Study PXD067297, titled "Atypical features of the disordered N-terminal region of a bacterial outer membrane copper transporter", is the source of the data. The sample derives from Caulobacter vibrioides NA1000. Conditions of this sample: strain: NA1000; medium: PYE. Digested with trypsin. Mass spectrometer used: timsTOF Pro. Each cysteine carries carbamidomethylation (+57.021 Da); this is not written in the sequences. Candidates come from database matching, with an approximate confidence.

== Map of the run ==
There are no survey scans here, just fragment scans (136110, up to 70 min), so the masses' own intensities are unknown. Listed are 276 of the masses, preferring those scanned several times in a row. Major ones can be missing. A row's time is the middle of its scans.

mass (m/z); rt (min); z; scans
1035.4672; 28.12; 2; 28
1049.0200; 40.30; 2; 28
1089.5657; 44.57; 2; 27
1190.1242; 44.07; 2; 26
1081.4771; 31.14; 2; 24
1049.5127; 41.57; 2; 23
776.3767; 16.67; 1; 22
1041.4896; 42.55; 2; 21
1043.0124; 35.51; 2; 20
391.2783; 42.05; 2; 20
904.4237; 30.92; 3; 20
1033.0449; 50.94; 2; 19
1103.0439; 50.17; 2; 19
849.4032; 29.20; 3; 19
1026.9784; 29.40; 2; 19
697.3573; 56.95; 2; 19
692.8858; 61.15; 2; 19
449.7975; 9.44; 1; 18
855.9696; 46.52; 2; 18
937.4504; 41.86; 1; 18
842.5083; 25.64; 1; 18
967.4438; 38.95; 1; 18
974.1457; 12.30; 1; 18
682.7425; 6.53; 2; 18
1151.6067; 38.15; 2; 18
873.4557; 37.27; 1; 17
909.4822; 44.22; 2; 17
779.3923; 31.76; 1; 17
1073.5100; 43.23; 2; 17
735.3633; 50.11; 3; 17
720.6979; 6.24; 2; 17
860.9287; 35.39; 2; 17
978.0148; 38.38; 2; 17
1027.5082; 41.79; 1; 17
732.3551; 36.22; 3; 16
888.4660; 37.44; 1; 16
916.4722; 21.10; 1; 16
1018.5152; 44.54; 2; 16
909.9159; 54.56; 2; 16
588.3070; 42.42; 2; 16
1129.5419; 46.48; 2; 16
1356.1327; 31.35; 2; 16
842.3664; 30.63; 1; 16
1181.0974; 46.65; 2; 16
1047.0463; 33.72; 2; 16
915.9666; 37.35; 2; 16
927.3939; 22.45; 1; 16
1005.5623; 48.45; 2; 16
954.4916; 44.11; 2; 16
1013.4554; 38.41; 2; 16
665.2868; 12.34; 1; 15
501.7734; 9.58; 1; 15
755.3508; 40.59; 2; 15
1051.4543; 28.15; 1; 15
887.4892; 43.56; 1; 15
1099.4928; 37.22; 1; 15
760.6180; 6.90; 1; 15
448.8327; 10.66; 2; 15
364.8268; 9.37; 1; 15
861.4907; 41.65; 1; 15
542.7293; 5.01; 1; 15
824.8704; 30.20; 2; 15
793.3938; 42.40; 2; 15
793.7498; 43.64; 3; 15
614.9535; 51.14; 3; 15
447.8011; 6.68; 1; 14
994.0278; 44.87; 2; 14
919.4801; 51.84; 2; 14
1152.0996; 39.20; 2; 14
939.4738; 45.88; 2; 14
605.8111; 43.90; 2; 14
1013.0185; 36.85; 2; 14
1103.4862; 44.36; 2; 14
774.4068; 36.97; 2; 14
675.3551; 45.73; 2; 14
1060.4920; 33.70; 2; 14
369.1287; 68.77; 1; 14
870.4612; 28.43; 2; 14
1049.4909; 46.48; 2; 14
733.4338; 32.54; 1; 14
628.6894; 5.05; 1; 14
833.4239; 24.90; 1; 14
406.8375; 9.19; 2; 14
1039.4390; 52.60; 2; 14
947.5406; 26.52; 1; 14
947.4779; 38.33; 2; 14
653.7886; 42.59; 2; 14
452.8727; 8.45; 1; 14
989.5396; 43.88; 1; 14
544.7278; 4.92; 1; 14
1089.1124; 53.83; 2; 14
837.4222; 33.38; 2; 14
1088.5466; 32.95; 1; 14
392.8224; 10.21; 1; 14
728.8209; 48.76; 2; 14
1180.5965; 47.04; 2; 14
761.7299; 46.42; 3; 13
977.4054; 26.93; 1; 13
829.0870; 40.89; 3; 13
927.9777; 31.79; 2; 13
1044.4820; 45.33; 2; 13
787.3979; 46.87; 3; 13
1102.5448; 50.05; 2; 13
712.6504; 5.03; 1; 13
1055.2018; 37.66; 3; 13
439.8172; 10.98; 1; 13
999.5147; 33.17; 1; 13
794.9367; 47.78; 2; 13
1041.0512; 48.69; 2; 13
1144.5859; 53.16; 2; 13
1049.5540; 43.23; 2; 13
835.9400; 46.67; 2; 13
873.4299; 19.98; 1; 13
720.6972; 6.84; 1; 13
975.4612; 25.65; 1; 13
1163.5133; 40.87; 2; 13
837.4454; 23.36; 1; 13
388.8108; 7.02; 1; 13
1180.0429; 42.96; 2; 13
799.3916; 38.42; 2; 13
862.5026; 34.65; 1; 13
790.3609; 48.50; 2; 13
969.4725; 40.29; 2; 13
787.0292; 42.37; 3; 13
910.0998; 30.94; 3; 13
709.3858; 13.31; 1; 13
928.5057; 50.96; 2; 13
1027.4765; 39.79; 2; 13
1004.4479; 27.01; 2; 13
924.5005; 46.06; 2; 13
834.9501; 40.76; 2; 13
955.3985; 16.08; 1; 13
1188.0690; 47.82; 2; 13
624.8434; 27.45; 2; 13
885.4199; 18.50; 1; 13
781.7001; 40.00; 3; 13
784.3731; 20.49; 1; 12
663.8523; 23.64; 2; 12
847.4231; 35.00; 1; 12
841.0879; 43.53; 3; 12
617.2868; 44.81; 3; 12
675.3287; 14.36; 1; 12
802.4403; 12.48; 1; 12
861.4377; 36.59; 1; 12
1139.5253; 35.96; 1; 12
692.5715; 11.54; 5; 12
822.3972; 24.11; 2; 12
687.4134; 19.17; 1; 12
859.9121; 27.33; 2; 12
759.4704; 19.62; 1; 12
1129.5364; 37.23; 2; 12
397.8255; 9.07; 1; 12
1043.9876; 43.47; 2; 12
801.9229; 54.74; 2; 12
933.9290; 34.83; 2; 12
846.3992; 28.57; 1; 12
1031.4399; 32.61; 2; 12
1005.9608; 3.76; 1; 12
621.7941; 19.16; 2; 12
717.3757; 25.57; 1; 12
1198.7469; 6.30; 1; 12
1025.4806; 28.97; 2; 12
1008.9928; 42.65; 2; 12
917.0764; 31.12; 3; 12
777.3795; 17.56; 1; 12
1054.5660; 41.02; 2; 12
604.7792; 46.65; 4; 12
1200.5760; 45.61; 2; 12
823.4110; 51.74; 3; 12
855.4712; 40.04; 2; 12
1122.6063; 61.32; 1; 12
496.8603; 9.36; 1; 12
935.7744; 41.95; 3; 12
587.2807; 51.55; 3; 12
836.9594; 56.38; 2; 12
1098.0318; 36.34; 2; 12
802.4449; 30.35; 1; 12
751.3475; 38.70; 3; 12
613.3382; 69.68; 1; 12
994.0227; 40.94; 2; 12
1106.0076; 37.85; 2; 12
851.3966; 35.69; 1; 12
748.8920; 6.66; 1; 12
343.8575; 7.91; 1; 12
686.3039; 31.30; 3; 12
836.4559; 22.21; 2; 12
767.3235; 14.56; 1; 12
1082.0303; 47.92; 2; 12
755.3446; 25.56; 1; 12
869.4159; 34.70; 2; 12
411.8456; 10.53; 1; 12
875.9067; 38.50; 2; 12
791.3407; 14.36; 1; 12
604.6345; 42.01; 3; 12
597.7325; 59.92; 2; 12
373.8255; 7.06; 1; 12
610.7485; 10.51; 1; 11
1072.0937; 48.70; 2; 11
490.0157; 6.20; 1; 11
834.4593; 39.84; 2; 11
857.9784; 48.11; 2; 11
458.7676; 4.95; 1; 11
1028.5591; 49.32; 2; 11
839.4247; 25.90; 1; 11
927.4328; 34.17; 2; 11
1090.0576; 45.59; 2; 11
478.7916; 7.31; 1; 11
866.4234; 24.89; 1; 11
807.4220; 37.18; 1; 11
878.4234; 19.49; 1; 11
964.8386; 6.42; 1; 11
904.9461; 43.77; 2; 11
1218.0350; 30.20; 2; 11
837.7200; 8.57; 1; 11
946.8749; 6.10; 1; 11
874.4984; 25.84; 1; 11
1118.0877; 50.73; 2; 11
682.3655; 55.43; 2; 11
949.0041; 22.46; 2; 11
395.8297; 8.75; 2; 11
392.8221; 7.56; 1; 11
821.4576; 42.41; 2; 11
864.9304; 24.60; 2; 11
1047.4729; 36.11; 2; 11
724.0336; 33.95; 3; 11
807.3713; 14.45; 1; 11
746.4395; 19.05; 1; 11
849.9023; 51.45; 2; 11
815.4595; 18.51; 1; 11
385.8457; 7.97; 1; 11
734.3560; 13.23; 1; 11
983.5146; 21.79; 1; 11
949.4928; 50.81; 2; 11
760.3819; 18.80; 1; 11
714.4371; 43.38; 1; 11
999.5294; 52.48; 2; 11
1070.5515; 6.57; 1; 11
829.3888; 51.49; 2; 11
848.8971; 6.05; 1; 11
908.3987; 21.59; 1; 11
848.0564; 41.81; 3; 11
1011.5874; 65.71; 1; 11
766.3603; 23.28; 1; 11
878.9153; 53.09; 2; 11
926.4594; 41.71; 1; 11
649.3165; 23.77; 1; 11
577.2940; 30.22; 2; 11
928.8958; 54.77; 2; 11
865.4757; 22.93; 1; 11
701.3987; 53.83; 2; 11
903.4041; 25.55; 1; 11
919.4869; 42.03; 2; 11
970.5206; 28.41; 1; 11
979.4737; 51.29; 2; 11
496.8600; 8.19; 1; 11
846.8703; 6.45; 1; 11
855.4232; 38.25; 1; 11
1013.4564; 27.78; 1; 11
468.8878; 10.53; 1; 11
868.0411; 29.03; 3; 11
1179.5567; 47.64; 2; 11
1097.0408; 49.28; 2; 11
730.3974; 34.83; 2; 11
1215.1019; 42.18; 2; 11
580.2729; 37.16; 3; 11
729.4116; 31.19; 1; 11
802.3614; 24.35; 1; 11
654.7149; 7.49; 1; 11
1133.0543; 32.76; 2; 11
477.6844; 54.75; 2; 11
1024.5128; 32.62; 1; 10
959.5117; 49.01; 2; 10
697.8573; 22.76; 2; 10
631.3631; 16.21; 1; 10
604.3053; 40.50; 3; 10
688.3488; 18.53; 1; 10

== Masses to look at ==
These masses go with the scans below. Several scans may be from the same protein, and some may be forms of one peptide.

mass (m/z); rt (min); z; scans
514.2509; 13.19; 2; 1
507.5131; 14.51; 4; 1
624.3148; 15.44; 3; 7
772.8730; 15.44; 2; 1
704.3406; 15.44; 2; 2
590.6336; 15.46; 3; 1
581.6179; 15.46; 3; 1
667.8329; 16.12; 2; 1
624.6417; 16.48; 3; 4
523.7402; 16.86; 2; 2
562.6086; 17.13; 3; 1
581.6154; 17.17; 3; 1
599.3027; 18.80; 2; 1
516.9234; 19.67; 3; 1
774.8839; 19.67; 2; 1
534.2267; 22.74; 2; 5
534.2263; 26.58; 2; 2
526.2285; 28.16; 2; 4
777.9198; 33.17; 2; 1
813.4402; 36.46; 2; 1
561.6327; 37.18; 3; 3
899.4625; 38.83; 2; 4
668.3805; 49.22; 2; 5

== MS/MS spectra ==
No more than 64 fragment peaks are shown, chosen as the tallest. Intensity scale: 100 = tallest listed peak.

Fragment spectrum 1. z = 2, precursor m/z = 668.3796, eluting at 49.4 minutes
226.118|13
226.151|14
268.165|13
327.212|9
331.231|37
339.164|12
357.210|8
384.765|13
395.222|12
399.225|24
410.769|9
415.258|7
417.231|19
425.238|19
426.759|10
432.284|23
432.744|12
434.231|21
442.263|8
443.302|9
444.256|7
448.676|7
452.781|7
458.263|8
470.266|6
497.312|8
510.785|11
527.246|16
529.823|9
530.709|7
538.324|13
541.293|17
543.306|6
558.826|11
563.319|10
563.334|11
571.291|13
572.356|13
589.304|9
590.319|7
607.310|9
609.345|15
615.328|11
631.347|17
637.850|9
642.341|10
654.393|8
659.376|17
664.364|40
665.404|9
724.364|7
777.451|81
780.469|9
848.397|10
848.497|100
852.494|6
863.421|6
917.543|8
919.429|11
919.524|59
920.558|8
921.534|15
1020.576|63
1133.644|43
Annotated peaks:
331.231  y3
357.210  int(LTAA)
399.225  b4-H2O
415.258  y4-NH3
417.231  b4
432.284  y4
470.266  b5-H2O
510.785  y10^2
541.293  b6-H2O
558.826  y11-NH3^2
563.319  y5
609.345  y12-NH3^2
654.393  b7-H2O
659.376  prec-H2O^2
664.364  y6
777.451  y7
848.497  y8
919.524  y9
1020.576  y10
1133.644  y11
Proposed peptide: TTLTAAITMTLAK
How sure: high, 99%
Protein: Elongation factor Tu (tufA, Q99QM0)

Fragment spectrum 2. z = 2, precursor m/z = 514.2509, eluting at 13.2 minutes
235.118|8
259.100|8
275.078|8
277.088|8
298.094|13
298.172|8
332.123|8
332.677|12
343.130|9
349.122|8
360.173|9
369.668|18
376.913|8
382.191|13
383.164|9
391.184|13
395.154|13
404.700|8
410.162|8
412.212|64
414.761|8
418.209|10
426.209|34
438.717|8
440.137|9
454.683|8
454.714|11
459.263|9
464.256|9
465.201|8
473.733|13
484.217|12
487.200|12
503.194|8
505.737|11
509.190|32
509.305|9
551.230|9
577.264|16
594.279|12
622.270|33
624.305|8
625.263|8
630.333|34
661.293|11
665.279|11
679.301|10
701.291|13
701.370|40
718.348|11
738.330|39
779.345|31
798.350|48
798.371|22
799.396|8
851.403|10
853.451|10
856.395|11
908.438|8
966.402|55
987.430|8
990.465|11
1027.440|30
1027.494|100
Annotated peaks:
369.668  b6^2
426.209  b7^2
454.714  b8^2
464.256  b4
505.737  prec-NH3^2
701.291  y6
738.330  b6
798.350  y7
851.403  b7
908.438  b8
1027.494  prec
Proposed peptide: TKPHCNIGT
How sure: high, 99%
Protein: Elongation factor Tu (tufA, Q99QM0)

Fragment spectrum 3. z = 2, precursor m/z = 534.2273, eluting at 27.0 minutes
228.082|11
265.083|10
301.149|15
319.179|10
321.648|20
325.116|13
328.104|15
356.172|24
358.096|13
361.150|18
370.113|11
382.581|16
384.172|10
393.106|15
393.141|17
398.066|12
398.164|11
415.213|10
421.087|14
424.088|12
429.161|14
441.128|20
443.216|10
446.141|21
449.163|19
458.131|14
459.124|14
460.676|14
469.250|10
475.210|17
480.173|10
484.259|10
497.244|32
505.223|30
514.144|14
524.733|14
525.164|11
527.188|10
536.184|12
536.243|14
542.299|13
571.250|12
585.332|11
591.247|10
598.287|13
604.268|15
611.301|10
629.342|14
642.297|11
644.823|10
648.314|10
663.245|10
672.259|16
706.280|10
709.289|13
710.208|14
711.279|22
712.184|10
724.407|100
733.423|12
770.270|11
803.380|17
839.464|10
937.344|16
Annotated peaks:
228.082  b2-H2O
480.173  y4
571.250  b6-NH3
642.297  b7-NH3
709.289  y7
Proposed peptide: NMITGAAQM(+15.99)D
How sure: very low, 20%
Alternative assignments: NM(+15.99)ITGAAQMD, very low, 5%
Protein: Elongation factor Tu (tufA, Q99QM0), if the peptide is right

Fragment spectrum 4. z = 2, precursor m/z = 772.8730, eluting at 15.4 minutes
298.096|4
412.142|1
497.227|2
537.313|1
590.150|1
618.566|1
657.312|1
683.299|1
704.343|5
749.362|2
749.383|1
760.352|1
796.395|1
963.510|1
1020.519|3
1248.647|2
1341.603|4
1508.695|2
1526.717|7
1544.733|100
Annotated peaks:
298.096  b2
412.142  b3
683.299  b6
704.343  y13^2
749.362  y7
963.510  y9
1020.519  y10
1341.603  b12
1544.733  prec
Proposed peptide: HCNIGTIGHVDHGK
How sure: fairly high, 90%
Protein: Elongation factor Tu (tufA, Q99QM0)

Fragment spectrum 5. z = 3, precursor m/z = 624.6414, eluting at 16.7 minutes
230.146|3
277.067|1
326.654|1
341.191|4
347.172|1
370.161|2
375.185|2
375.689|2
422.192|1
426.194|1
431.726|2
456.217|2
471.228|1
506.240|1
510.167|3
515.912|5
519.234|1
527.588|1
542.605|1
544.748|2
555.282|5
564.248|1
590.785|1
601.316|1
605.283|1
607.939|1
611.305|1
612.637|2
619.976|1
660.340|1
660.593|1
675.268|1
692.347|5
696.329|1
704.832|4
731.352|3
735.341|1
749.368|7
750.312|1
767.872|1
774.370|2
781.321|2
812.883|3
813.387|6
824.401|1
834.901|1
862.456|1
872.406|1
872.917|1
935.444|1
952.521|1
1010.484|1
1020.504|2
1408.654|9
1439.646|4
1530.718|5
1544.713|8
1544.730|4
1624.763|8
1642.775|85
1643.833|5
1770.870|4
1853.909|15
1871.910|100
Compared with scan 4, the neutral mass is about 327.17 Da heavier. Shared peaks include that scan's y7 and y10. Shifted by that mass: scan 4's b6 to 1010.484 (b9 here).
Annotated peaks:
230.146  b2
341.191  y3
370.161  b6^2
375.185  y7^2
431.726  y8^2
456.217  y4
515.912  y14^3
555.282  y5
590.785  b11^2
692.347  y6
696.329  y13-NH3^2
704.832  y13^2
731.352  y7-H2O
749.368  y7
812.883  y15-H2O^2
813.387  y15-NH3^2
834.901  b15^2
862.456  y8
1010.484  b9
1020.504  y10
1408.654  y13
1624.763  y15-H2O
1642.775  y15
1770.870  y16
1871.910  prec
Proposed peptide: TKPHCN(+0.98)IGTIGHVDHGK
How sure: high, 98%
Protein: Elongation factor Tu (tufA, Q99QM0)

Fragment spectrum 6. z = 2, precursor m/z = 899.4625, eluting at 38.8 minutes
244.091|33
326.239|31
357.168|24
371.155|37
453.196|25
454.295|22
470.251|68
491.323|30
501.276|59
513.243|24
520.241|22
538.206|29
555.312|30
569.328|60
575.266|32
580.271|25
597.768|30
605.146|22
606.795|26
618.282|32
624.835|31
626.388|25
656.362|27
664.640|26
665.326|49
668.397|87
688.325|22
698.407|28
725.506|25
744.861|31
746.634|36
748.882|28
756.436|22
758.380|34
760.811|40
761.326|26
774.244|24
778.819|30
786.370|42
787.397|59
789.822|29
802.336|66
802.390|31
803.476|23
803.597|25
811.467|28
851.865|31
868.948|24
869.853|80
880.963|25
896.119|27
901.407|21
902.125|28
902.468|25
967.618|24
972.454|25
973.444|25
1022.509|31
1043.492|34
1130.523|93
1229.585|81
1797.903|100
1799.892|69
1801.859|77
Annotated peaks:
244.091  b3
501.276  y4
513.243  y10-H2O^2
569.328  b6
668.397  b7
901.407  y8
972.454  y9
1043.492  y10
1130.523  y11
1229.585  y12
1797.903  prec
Proposed peptide: DGAILVVSAADGPMPQTR
How sure: fairly high, 90%
Protein: Elongation factor Tu (tufA, Q99QM0)

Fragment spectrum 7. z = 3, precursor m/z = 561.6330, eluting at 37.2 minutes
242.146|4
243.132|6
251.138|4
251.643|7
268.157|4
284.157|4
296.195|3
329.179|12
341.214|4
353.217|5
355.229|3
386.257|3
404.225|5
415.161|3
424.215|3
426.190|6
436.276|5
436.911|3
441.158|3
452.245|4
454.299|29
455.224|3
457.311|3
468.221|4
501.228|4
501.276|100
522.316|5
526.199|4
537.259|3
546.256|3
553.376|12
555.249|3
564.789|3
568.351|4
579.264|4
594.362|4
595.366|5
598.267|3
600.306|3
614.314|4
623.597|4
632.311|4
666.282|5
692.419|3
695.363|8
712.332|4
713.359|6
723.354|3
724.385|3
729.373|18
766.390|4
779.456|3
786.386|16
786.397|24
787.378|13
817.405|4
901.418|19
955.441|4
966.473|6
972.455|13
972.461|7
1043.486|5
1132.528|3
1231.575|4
Compared with scan 6, the neutral mass is about 115.03 Da lighter. The peaks in common include that scan's y4, y8, y9 and y10. Shifted by that mass: scan 6's b6 to 454.299 (b5 here), b7 to 553.376 (b6 here).
Annotated peaks:
242.146  b3
251.138  y4^2
329.179  int(VSAA)
355.229  b4
404.225  y3
454.299  b5
501.276  y4
553.376  b6
614.314  y5-H2O
632.311  y5
712.332  y6-NH3
729.373  y6
786.397  y7
901.418  y8
955.441  y9-NH3
972.455  y9
1043.486  y10
Proposed peptide: GAILVVSAADGPMPQTR
How sure: high, 99%
Protein: Elongation factor Tu (tufA, Q99QM0)

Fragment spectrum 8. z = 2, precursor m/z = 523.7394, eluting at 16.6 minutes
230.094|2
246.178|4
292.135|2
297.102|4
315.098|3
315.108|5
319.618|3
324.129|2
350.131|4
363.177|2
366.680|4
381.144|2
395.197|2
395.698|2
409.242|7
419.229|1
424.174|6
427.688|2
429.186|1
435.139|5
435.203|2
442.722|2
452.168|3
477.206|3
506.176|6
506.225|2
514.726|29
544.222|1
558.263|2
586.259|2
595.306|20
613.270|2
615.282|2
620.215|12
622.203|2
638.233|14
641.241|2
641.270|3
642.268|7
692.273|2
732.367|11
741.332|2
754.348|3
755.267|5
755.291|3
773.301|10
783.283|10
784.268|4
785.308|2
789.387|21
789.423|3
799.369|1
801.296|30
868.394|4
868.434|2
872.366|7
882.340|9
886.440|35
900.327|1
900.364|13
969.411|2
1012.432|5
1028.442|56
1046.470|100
Annotated peaks:
230.094  a2
246.178  y2
297.102  b3-H2O
315.108  b3
319.618  b6^2
324.129  int(HAD)
350.131  int(ADY)
363.177  int(PGHA)
366.680  y6^2
395.197  y7^2
409.242  y3
424.174  a4
435.203  y8-NH3^2
452.168  b4
514.726  prec-H2O^2
595.306  y5
620.215  b6-H2O
638.233  b6
641.270  int(PGHADY)
732.367  y6
773.301  a7
783.283  b7-H2O
789.387  y7
801.296  b7
868.434  y8-H2O
872.366  a8
882.340  b8-H2O
886.440  y8
900.364  b8
1046.470  prec
Proposed peptide: CPGHADYVK
How sure: high, 99%
Protein: Elongation factor Tu (tufA, Q99QM0)

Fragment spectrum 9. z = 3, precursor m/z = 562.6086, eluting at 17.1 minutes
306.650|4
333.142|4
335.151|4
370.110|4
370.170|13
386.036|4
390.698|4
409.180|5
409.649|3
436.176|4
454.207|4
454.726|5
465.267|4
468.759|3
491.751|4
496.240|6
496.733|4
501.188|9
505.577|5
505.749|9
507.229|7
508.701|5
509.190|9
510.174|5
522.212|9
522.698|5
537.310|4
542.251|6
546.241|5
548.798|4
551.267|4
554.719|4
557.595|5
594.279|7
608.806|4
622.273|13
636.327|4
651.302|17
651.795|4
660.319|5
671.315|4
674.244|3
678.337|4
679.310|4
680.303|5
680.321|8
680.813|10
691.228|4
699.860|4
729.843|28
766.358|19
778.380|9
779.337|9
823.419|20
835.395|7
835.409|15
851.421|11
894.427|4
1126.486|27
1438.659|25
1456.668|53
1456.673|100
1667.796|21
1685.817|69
Annotated peaks:
370.170  y3
409.180  int(GHVD)
454.726  b8^2
496.240  b9-H2O^2
496.733  b9-NH3^2
507.229  y4
509.190  int(PHCN)
546.241  y5-H2O
622.273  int(PHCNI)
671.315  y12-H2O^2
680.321  y12^2
699.860  b13-NH3^2
778.380  y7
835.409  y8
851.421  b7
1438.659  y13-H2O
1456.673  y13
1685.817  prec
Proposed peptide: TKPHCNIGTIGHVDH
How sure: medium, 70%
Protein: Elongation factor Tu (tufA, Q99QM0), if the peptide is right

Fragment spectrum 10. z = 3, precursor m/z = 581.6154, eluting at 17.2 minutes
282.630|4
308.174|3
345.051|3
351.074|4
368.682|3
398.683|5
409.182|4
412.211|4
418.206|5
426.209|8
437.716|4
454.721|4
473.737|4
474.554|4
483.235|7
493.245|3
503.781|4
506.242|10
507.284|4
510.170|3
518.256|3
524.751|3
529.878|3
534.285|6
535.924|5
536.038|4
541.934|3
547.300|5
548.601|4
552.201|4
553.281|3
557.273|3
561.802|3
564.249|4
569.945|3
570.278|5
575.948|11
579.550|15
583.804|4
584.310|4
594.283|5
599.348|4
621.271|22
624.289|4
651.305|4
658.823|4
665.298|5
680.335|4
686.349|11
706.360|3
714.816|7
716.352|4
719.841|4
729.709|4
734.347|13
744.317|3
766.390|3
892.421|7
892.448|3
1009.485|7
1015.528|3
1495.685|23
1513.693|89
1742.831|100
Compared with scan 2, this peptide measures about 715.34 Da heavier. Recurring here: that scan's b7^2 and b8^2. Shifted by that mass: scan 2's y7 to 1513.693 (y14 here).
Annotated peaks:
282.630  y5^2
409.182  y4-H2O
418.206  y8^2
426.209  b7^2
437.716  y9-H2O^2
454.721  b8^2
553.281  b10-NH3^2
564.249  y5
575.948  prec-NH3^3
621.271  y6
624.289  b5
658.823  b12^2
716.352  y7-H2O
734.347  y7
892.421  y9
1009.485  b9
1495.685  y14-H2O
1513.693  y14
1742.831  prec
Proposed peptide: TKPHCNIGTIGHVDHG
How sure: high, 99%
Protein: Elongation factor Tu (tufA, Q99QM0)

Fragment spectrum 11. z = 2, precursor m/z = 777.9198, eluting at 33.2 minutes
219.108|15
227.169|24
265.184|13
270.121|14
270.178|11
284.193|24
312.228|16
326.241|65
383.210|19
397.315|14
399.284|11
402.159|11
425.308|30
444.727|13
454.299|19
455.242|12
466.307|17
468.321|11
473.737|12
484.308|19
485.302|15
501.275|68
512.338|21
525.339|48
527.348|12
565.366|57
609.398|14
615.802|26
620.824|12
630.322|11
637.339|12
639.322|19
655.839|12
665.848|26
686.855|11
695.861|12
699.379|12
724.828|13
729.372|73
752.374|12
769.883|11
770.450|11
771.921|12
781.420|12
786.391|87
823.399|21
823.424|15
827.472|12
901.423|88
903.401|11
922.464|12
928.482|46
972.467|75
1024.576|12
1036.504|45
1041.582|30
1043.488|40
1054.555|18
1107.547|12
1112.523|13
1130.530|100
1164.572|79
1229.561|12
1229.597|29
Against scan 7, this peptide measures about 128.05 Da lighter. Recurring here: that scan's y4, y6, y7, y8, y9 and y10. Shifted by that mass: that scan's b5 to 326.241 (b3 here).
Annotated peaks:
312.228  int(LVV)
326.241  b3
397.315  a4
425.308  b4
501.275  y4
512.338  b5
565.366  b6-H2O
655.839  y13-H2O^2
729.372  y6
786.391  y7
901.423  y8
972.467  y9
1043.488  y10
1054.555  b11
1112.523  y11-H2O
1130.530  y11
1229.597  y12
Proposed peptide: ILVVSAADGPMPQTR
How sure: high, 99%
Protein: Elongation factor Tu (tufA, Q99QM0)

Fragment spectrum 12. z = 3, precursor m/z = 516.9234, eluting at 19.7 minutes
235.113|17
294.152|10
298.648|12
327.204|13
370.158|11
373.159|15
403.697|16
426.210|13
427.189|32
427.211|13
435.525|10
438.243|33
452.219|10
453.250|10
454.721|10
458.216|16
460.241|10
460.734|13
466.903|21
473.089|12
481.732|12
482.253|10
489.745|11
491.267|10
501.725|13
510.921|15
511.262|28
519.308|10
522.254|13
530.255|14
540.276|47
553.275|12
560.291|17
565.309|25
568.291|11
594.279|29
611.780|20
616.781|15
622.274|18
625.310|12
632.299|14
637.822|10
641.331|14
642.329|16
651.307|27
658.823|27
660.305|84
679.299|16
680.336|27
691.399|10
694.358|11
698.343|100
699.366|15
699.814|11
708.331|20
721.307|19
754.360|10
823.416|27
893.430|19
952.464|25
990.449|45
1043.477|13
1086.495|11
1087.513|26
Relative to scan 10, this peptide measures about 194.08 Da lighter. Recurring here: scan 10's b7^2, b8^2 and b12^2. Moved by the same mass: that scan's y6 to 427.189 (y4 here), y7 to 540.276 (y5 here), y9 to 698.343 (y7 here).
Annotated peaks:
294.152  int(GHV)
327.204  b3
426.210  b7^2
427.189  y4
454.721  b8^2
510.921  prec-H2O^3
522.254  y5-H2O
540.276  y5
553.275  b10-NH3^2
611.780  y11^2
622.274  int(PHCNI)
641.331  y6
651.307  y12-H2O^2
658.823  b12^2
660.305  y12^2
680.336  y7-H2O
698.343  y7
699.366  b13-H2O^2
721.307  b6-NH3
Proposed peptide: TKPHCNIGTIGHVD
How sure: high, 99%
Protein: Elongation factor Tu (tufA, Q99QM0)

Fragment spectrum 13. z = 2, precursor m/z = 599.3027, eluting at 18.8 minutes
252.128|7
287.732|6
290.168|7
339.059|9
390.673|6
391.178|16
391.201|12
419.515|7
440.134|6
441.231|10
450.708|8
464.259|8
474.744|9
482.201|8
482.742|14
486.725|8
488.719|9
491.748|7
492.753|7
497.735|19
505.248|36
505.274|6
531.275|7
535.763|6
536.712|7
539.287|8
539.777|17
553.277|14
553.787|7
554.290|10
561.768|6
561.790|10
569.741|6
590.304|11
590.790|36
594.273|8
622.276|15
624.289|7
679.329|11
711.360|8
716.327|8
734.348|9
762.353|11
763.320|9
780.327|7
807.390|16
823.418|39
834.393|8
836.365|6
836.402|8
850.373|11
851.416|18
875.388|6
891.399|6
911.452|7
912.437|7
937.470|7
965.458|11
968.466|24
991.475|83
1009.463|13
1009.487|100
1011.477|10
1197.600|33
Compared with scan 2, this peptide measures about 170.10 Da heavier. Shared peaks include scan 2's b4 and b7. Shifted by that mass: scan 2's y7 to 968.466 (y9 here).
Annotated peaks:
290.168  y3
464.259  b4
505.248  b9^2
539.777  y10-H2O^2
553.277  b10-NH3^2
561.790  b10^2
590.304  prec-H2O^2
590.790  prec-NH3^2
622.276  int(PHCNI)
624.289  b5
716.327  y7-H2O
734.348  y7
823.418  a7
834.393  b7-NH3
851.416  b7
891.399  b8-NH3
968.466  y9
991.475  b9-H2O
1009.487  b9
1197.600  prec
Proposed peptide: TKPHCNIGTIG
How sure: high, 99%
Protein: Elongation factor Tu (tufA, Q99QM0)

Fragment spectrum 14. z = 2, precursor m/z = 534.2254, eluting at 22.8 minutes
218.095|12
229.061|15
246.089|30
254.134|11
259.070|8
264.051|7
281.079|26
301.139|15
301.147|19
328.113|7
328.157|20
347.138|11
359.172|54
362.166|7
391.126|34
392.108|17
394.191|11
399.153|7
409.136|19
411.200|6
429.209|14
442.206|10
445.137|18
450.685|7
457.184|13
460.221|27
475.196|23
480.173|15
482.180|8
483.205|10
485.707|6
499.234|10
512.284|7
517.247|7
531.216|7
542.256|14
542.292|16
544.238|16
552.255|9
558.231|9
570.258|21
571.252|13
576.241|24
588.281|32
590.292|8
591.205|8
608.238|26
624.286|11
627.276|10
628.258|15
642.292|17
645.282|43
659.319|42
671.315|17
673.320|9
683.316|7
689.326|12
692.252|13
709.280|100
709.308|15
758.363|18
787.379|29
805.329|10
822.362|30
Annotated peaks:
218.095  a2
229.061  b2-NH3
246.089  b2
281.079  y2
301.147  int(TGAA)
347.138  int(AQM(+15.99))
359.172  b3
391.126  y3-H2O
392.108  y3-NH3
409.136  y3
442.206  b4-H2O
460.221  b4
480.173  y4
499.234  b5-H2O
517.247  b5
544.238  y6-CH4SO
571.252  b6-NH3
588.281  b6
591.205  y6-NH3
608.238  y6
642.292  b7-NH3
645.282  y7-CH4SO
659.319  b7
692.252  y7-NH3
709.280  y7
758.363  y8-CH4SO
787.379  b8
805.329  y8-NH3
822.362  y8
Proposed peptide: NMITGAAQM(+15.99)D
How sure: high, 99%
Protein: Elongation factor Tu (tufA, Q99QM0)

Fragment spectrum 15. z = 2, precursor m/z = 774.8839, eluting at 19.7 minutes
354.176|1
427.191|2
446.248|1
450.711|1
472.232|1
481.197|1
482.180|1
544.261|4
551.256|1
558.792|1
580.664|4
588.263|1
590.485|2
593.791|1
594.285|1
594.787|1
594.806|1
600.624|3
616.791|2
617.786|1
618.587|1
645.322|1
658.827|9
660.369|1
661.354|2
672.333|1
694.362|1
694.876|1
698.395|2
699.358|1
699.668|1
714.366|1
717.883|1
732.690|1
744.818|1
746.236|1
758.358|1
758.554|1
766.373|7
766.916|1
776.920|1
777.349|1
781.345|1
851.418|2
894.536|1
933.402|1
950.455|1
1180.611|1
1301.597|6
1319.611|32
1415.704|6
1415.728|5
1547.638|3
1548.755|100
Compared with scan 10, the neutral mass is about 194.07 Da lighter. The peaks in common include scan 10's b12^2. Shifted by that mass: that scan's y6 to 427.191 (y4 here), y14 to 1319.611 (y12 here).
Annotated peaks:
427.191  y4
446.248  b4-H2O
658.827  b12^2
699.358  b13-H2O^2
766.373  prec-NH3^2
851.418  b7
1301.597  y12-H2O
1319.611  y12
1415.728  b13
1548.755  prec
Proposed peptide: TKPHCNIGTIGHVD
How sure: medium, 75%
Protein: Elongation factor Tu (tufA, Q99QM0), if the peptide is right

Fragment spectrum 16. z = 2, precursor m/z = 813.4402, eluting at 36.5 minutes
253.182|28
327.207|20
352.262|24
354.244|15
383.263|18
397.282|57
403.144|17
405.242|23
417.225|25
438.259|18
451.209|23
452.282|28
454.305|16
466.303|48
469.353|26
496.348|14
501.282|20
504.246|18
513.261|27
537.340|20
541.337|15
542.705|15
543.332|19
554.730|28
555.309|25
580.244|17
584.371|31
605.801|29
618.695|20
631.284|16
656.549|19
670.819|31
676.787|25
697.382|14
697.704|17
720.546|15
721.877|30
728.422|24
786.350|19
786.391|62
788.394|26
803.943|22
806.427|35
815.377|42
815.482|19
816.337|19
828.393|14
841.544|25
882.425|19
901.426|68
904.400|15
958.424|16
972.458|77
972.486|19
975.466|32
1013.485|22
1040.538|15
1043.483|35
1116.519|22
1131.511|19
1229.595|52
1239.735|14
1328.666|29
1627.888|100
Relative to scan 7, the neutral mass is about 57.01 Da lighter. The peaks in common include scan 7's y4, y7, y8, y9 and y10. Shifted by that mass: scan 7's b5 to 397.282 (b4 here).
Annotated peaks:
397.282  b4
451.209  y8^2
496.348  b5
501.282  y4
786.391  y7
901.426  y8
972.458  y9
1043.483  y10
1229.595  y12
1328.666  y13
Proposed peptide: AILVVSAADGPMPQTR
How sure: high, 99%
Protein: Elongation factor Tu (tufA, Q99QM0)

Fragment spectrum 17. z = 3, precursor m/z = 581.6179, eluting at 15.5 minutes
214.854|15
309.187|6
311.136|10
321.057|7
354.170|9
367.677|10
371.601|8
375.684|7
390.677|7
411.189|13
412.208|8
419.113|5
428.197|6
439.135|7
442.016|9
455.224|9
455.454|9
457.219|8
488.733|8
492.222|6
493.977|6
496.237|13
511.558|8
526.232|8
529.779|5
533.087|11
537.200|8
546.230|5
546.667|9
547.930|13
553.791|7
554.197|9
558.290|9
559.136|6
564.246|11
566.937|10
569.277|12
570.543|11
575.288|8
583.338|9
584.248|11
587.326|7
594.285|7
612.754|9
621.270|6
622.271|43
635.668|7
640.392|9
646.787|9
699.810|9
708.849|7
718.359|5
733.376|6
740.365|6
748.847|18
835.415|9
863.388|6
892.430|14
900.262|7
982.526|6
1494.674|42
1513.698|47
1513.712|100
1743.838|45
Same precursor as scan 10, but 2 min earlier. Shared peaks include that scan's y5, y6, y9 and y14.
Annotated peaks:
309.187  b3-H2O
311.136  y6^2
367.677  y7^2
496.237  b9-H2O^2
546.230  y5-H2O
547.930  y15^3
564.246  y5
621.270  y6
622.271  int(PHCNI)
699.810  y13-H2O^2
748.847  y14-NH3^2
835.415  y8
892.430  y9
1513.698  y14
1513.712  b14-NH3
Proposed peptide: TKPHCNIGTIGHVDHG
How sure: medium, 65%
Protein: Elongation factor Tu (tufA, Q99QM0), if the peptide is right

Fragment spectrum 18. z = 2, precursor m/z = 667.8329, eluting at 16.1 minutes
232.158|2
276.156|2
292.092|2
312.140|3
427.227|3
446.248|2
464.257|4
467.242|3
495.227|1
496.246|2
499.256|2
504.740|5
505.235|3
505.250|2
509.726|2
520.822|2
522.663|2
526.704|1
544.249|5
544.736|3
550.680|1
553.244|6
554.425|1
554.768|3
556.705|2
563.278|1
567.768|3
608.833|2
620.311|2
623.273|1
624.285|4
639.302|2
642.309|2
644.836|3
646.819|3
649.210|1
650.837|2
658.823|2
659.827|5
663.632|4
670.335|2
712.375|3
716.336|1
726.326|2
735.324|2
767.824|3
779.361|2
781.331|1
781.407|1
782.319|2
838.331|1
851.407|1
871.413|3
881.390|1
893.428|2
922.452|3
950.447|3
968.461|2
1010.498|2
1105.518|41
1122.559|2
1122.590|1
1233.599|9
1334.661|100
Against scan 13, this peptide measures about 137.06 Da heavier. Shared peaks include that scan's b4, b5, b7 and b9^2. Moved by the same mass: that scan's y3 to 427.227 (y4 here), y7 to 871.413 (y8 here), y9 to 1105.518 (y10 here).
Annotated peaks:
427.227  y4
446.248  b4-H2O
464.257  b4
496.246  b9-H2O^2
504.740  y9^2
505.250  b9^2
544.249  y10-H2O^2
544.736  y10-NH3^2
624.285  b5
658.823  prec-H2O^2
851.407  b7
871.413  y8
1105.518  y10
1122.559  b10
1233.599  y11
1334.661  prec
Proposed peptide: TKPHCNIGTIGH
How sure: high, 99%
Protein: Elongation factor Tu (tufA, Q99QM0)

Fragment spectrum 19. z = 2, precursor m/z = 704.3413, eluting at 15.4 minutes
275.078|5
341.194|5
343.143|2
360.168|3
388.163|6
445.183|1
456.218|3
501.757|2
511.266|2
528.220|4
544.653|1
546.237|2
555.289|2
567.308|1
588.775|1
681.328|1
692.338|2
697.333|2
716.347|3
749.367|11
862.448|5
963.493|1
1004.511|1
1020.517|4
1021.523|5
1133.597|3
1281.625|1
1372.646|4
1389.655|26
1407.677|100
Compared with scan 4, this peptide measures about 137.06 Da lighter. The peaks in common include that scan's y7, y9 and y10. Moved by the same mass: that scan's b3 to 275.078 (b2 here), b6 to 546.237 (b5 here).
Annotated peaks:
275.078  b2
341.194  y3
360.168  a3
388.163  b3
445.183  b4
456.218  y4
501.757  y10-H2O^2
528.220  b5-H2O
546.237  b5
555.289  y5
567.308  y11^2
692.338  y6
716.347  b7
749.367  y7
862.448  y8
963.493  y9
1020.517  y10
1021.523  y10+i
1133.597  y11
1407.677  prec
Proposed peptide: CNIGTIGHVDHGK
How sure: high, 99%
Protein: Elongation factor Tu (tufA, Q99QM0)

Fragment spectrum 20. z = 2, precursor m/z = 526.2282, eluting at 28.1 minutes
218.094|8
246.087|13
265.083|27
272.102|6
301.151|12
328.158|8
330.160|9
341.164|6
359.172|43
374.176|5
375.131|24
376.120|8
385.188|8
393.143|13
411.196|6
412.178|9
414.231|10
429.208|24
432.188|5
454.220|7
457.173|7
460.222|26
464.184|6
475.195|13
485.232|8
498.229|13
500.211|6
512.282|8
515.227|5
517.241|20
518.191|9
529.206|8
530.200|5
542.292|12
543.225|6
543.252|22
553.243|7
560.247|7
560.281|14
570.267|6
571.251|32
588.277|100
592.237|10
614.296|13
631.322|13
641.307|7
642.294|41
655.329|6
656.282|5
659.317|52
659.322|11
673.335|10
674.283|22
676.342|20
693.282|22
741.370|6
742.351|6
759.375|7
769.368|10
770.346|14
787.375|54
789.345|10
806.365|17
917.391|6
Compared with scan 14, this peptide measures about 15.99 Da lighter. Shared peaks include scan 14's b2, b3, b4, b5, b6, b7 and b8. Shifted by that mass: that scan's y2 to 265.083, y3 to 393.143, y4 to 464.184, y6 to 592.237, y7 to 693.282.
Annotated peaks:
218.094  a2
246.087  b2
265.083  y2
301.151  int(TGAA)
328.158  int(GAAQ)
341.164  b3-H2O
359.172  b3
375.131  y3-H2O
376.120  y3-NH3
393.143  y3
460.222  b4
464.184  y4
500.211  b5-NH3
517.241  b5
518.191  y5-NH3
560.281  a6
570.267  b6-H2O
571.251  b6-NH3
588.277  b6
592.237  y6
631.322  a7
641.307  b7-H2O
642.294  b7-NH3
659.317  b7
693.282  y7
759.375  a8
769.368  b8-H2O
770.346  b8-NH3
787.375  b8
789.345  y8-NH3
806.365  y8
Proposed peptide: NMITGAAQMD
How sure: high, 99%
Protein: Elongation factor Tu (tufA, Q99QM0)

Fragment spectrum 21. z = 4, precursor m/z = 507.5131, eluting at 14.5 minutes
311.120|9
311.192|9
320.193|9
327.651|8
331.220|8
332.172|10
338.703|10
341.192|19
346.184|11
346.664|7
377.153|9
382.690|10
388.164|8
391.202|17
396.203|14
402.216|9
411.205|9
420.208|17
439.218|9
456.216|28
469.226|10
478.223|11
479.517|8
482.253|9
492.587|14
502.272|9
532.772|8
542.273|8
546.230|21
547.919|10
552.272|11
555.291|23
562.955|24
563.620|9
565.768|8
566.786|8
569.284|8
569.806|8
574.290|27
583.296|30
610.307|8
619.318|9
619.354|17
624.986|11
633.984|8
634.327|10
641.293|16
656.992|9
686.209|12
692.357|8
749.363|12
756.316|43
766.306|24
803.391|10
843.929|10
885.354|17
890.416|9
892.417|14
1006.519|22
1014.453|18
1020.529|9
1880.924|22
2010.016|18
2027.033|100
Against scan 19, this peptide measures about 619.36 Da heavier. Recurring here: that scan's y3, y4, y5, y7 and y10.
Annotated peaks:
341.192  y3
388.164  int(CNI)
411.205  y15^4
456.216  y4
482.253  y9^2
532.772  b9^2
555.291  y5
562.955  b15^3
574.290  b10-H2O^2
583.296  b10^2
692.357  y6
749.363  y7
843.929  b15^2
1020.529  y10
1880.924  b17
2027.033  prec
Proposed peptide: RTKPHCNIGTIGHVDHGK
How sure: high, 99%
Protein: Elongation factor Tu (tufA, Q99QM0)

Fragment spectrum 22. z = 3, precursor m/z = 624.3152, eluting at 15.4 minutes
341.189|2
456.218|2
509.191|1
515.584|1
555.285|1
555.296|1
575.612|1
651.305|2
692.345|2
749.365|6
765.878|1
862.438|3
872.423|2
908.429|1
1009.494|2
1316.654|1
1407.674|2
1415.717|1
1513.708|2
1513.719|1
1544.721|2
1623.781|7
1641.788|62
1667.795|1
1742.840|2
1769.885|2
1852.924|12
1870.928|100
Compared with scan 5, the neutral mass is about 0.98 Da lighter. The peaks in common include that scan's y3, y4, y5, y6, y7 and y8. Shifted by that mass, divided by the ion's charge: that scan's b9 to 1009.494, y13 to 1407.674, y14^3 to 515.584, y15 to 1641.788, y16 to 1769.885.
Annotated peaks:
341.189  y3
456.218  y4
509.191  int(PHCN)
515.584  y14^3
555.285  y5
692.345  y6
749.365  y7
765.878  b14^2
862.438  y8
908.429  b8
1009.494  b9
1316.654  b12
1407.674  y13
1415.717  b13
1513.719  b14-NH3
1544.721  y14
1623.781  y15-H2O
1641.788  y15
1667.795  b15
1769.885  y16
1870.928  prec
Proposed peptide: TKPHCNIGTIGHVDHGK
How sure: high, 99%
Protein: Elongation factor Tu (tufA, Q99QM0)

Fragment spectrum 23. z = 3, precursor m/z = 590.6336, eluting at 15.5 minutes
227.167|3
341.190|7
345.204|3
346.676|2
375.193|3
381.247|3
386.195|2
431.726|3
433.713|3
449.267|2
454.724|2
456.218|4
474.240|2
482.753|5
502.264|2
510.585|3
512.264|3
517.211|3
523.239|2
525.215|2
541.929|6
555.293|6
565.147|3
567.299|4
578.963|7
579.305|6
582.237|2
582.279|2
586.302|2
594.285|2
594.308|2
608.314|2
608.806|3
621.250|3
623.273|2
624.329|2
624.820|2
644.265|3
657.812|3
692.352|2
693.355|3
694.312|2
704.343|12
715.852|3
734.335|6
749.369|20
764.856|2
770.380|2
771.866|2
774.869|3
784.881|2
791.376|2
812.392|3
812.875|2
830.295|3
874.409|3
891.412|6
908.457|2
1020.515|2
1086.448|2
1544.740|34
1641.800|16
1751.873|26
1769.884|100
Compared with scan 22, this peptide measures about 101.04 Da lighter. Recurring here: that scan's y3, y4, y5, y6, y7, y14 and y15. Shifted by that mass: that scan's b9 to 908.457 (b8 here).
Annotated peaks:
341.190  y3
345.204  b3-H2O
346.676  y6^2
375.193  y7^2
431.726  y8^2
454.724  b8^2
456.218  y4
502.264  b9-H2O^2
523.239  b4
555.293  y5
567.299  y11^2
608.314  b11^2
624.329  y12^2
692.352  y6
704.343  y13^2
749.369  y7
774.869  b14-H2O^2
812.392  b15^2
812.875  y15-NH3^2
891.412  b8-NH3
908.457  b8
1020.515  y10
1544.740  y14
1641.800  y15
1769.884  prec
Proposed peptide: KPHCNIGTIGHVDHGK
How sure: high, 99%
Protein: Elongation factor Tu (tufA, Q99QM0)

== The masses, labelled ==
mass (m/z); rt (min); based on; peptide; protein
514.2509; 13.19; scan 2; TKPHCNIGT; tufA
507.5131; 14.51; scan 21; RTKPHCNIGTIGHVDHGK; tufA
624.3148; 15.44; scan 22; TKPHCNIGTIGHVDHGK; tufA
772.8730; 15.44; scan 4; HCNIGTIGHVDHGK; tufA
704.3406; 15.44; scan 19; CNIGTIGHVDHGK; tufA
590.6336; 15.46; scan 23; KPHCNIGTIGHVDHGK; tufA
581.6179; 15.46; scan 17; TKPHCNIGTIGHVDHG (uncertain); tufA, if the peptide is right
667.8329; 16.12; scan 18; TKPHCNIGTIGH; tufA
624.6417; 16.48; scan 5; TKPHCN(+0.98)IGTIGHVDHGK; tufA
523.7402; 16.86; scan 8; CPGHADYVK; tufA
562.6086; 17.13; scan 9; TKPHCNIGTIGHVDH (uncertain); tufA, if the peptide is right
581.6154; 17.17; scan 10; TKPHCNIGTIGHVDHG; tufA
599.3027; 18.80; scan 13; TKPHCNIGTIG; tufA
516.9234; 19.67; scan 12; TKPHCNIGTIGHVD; tufA
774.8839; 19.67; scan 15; TKPHCNIGTIGHVD (uncertain); tufA, if the peptide is right
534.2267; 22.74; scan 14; NMITGAAQM(+15.99)D; tufA
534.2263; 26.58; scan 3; NMITGAAQM(+15.99)D (only a guess); tufA, if the peptide is right
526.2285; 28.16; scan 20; NMITGAAQMD; tufA
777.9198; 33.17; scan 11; ILVVSAADGPMPQTR; tufA
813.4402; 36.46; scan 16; AILVVSAADGPMPQTR; tufA
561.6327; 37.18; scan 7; GAILVVSAADGPMPQTR; tufA
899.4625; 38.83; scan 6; DGAILVVSAADGPMPQTR; tufA
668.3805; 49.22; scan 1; TTLTAAITMTLAK; tufA

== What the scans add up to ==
- Scans 1, 2, 4, 5, 6, 7, 8, 10, 11, 12, 13, 14, 16, 18, 19, 20, 21, 22 and 23: 17 peptides of Elongation factor Tu (tufA, Q99QM0). These scans cover residues 8-38 and 82-117 of its 396 residues. Scans 3, 9, 15 and 17 may belong here too.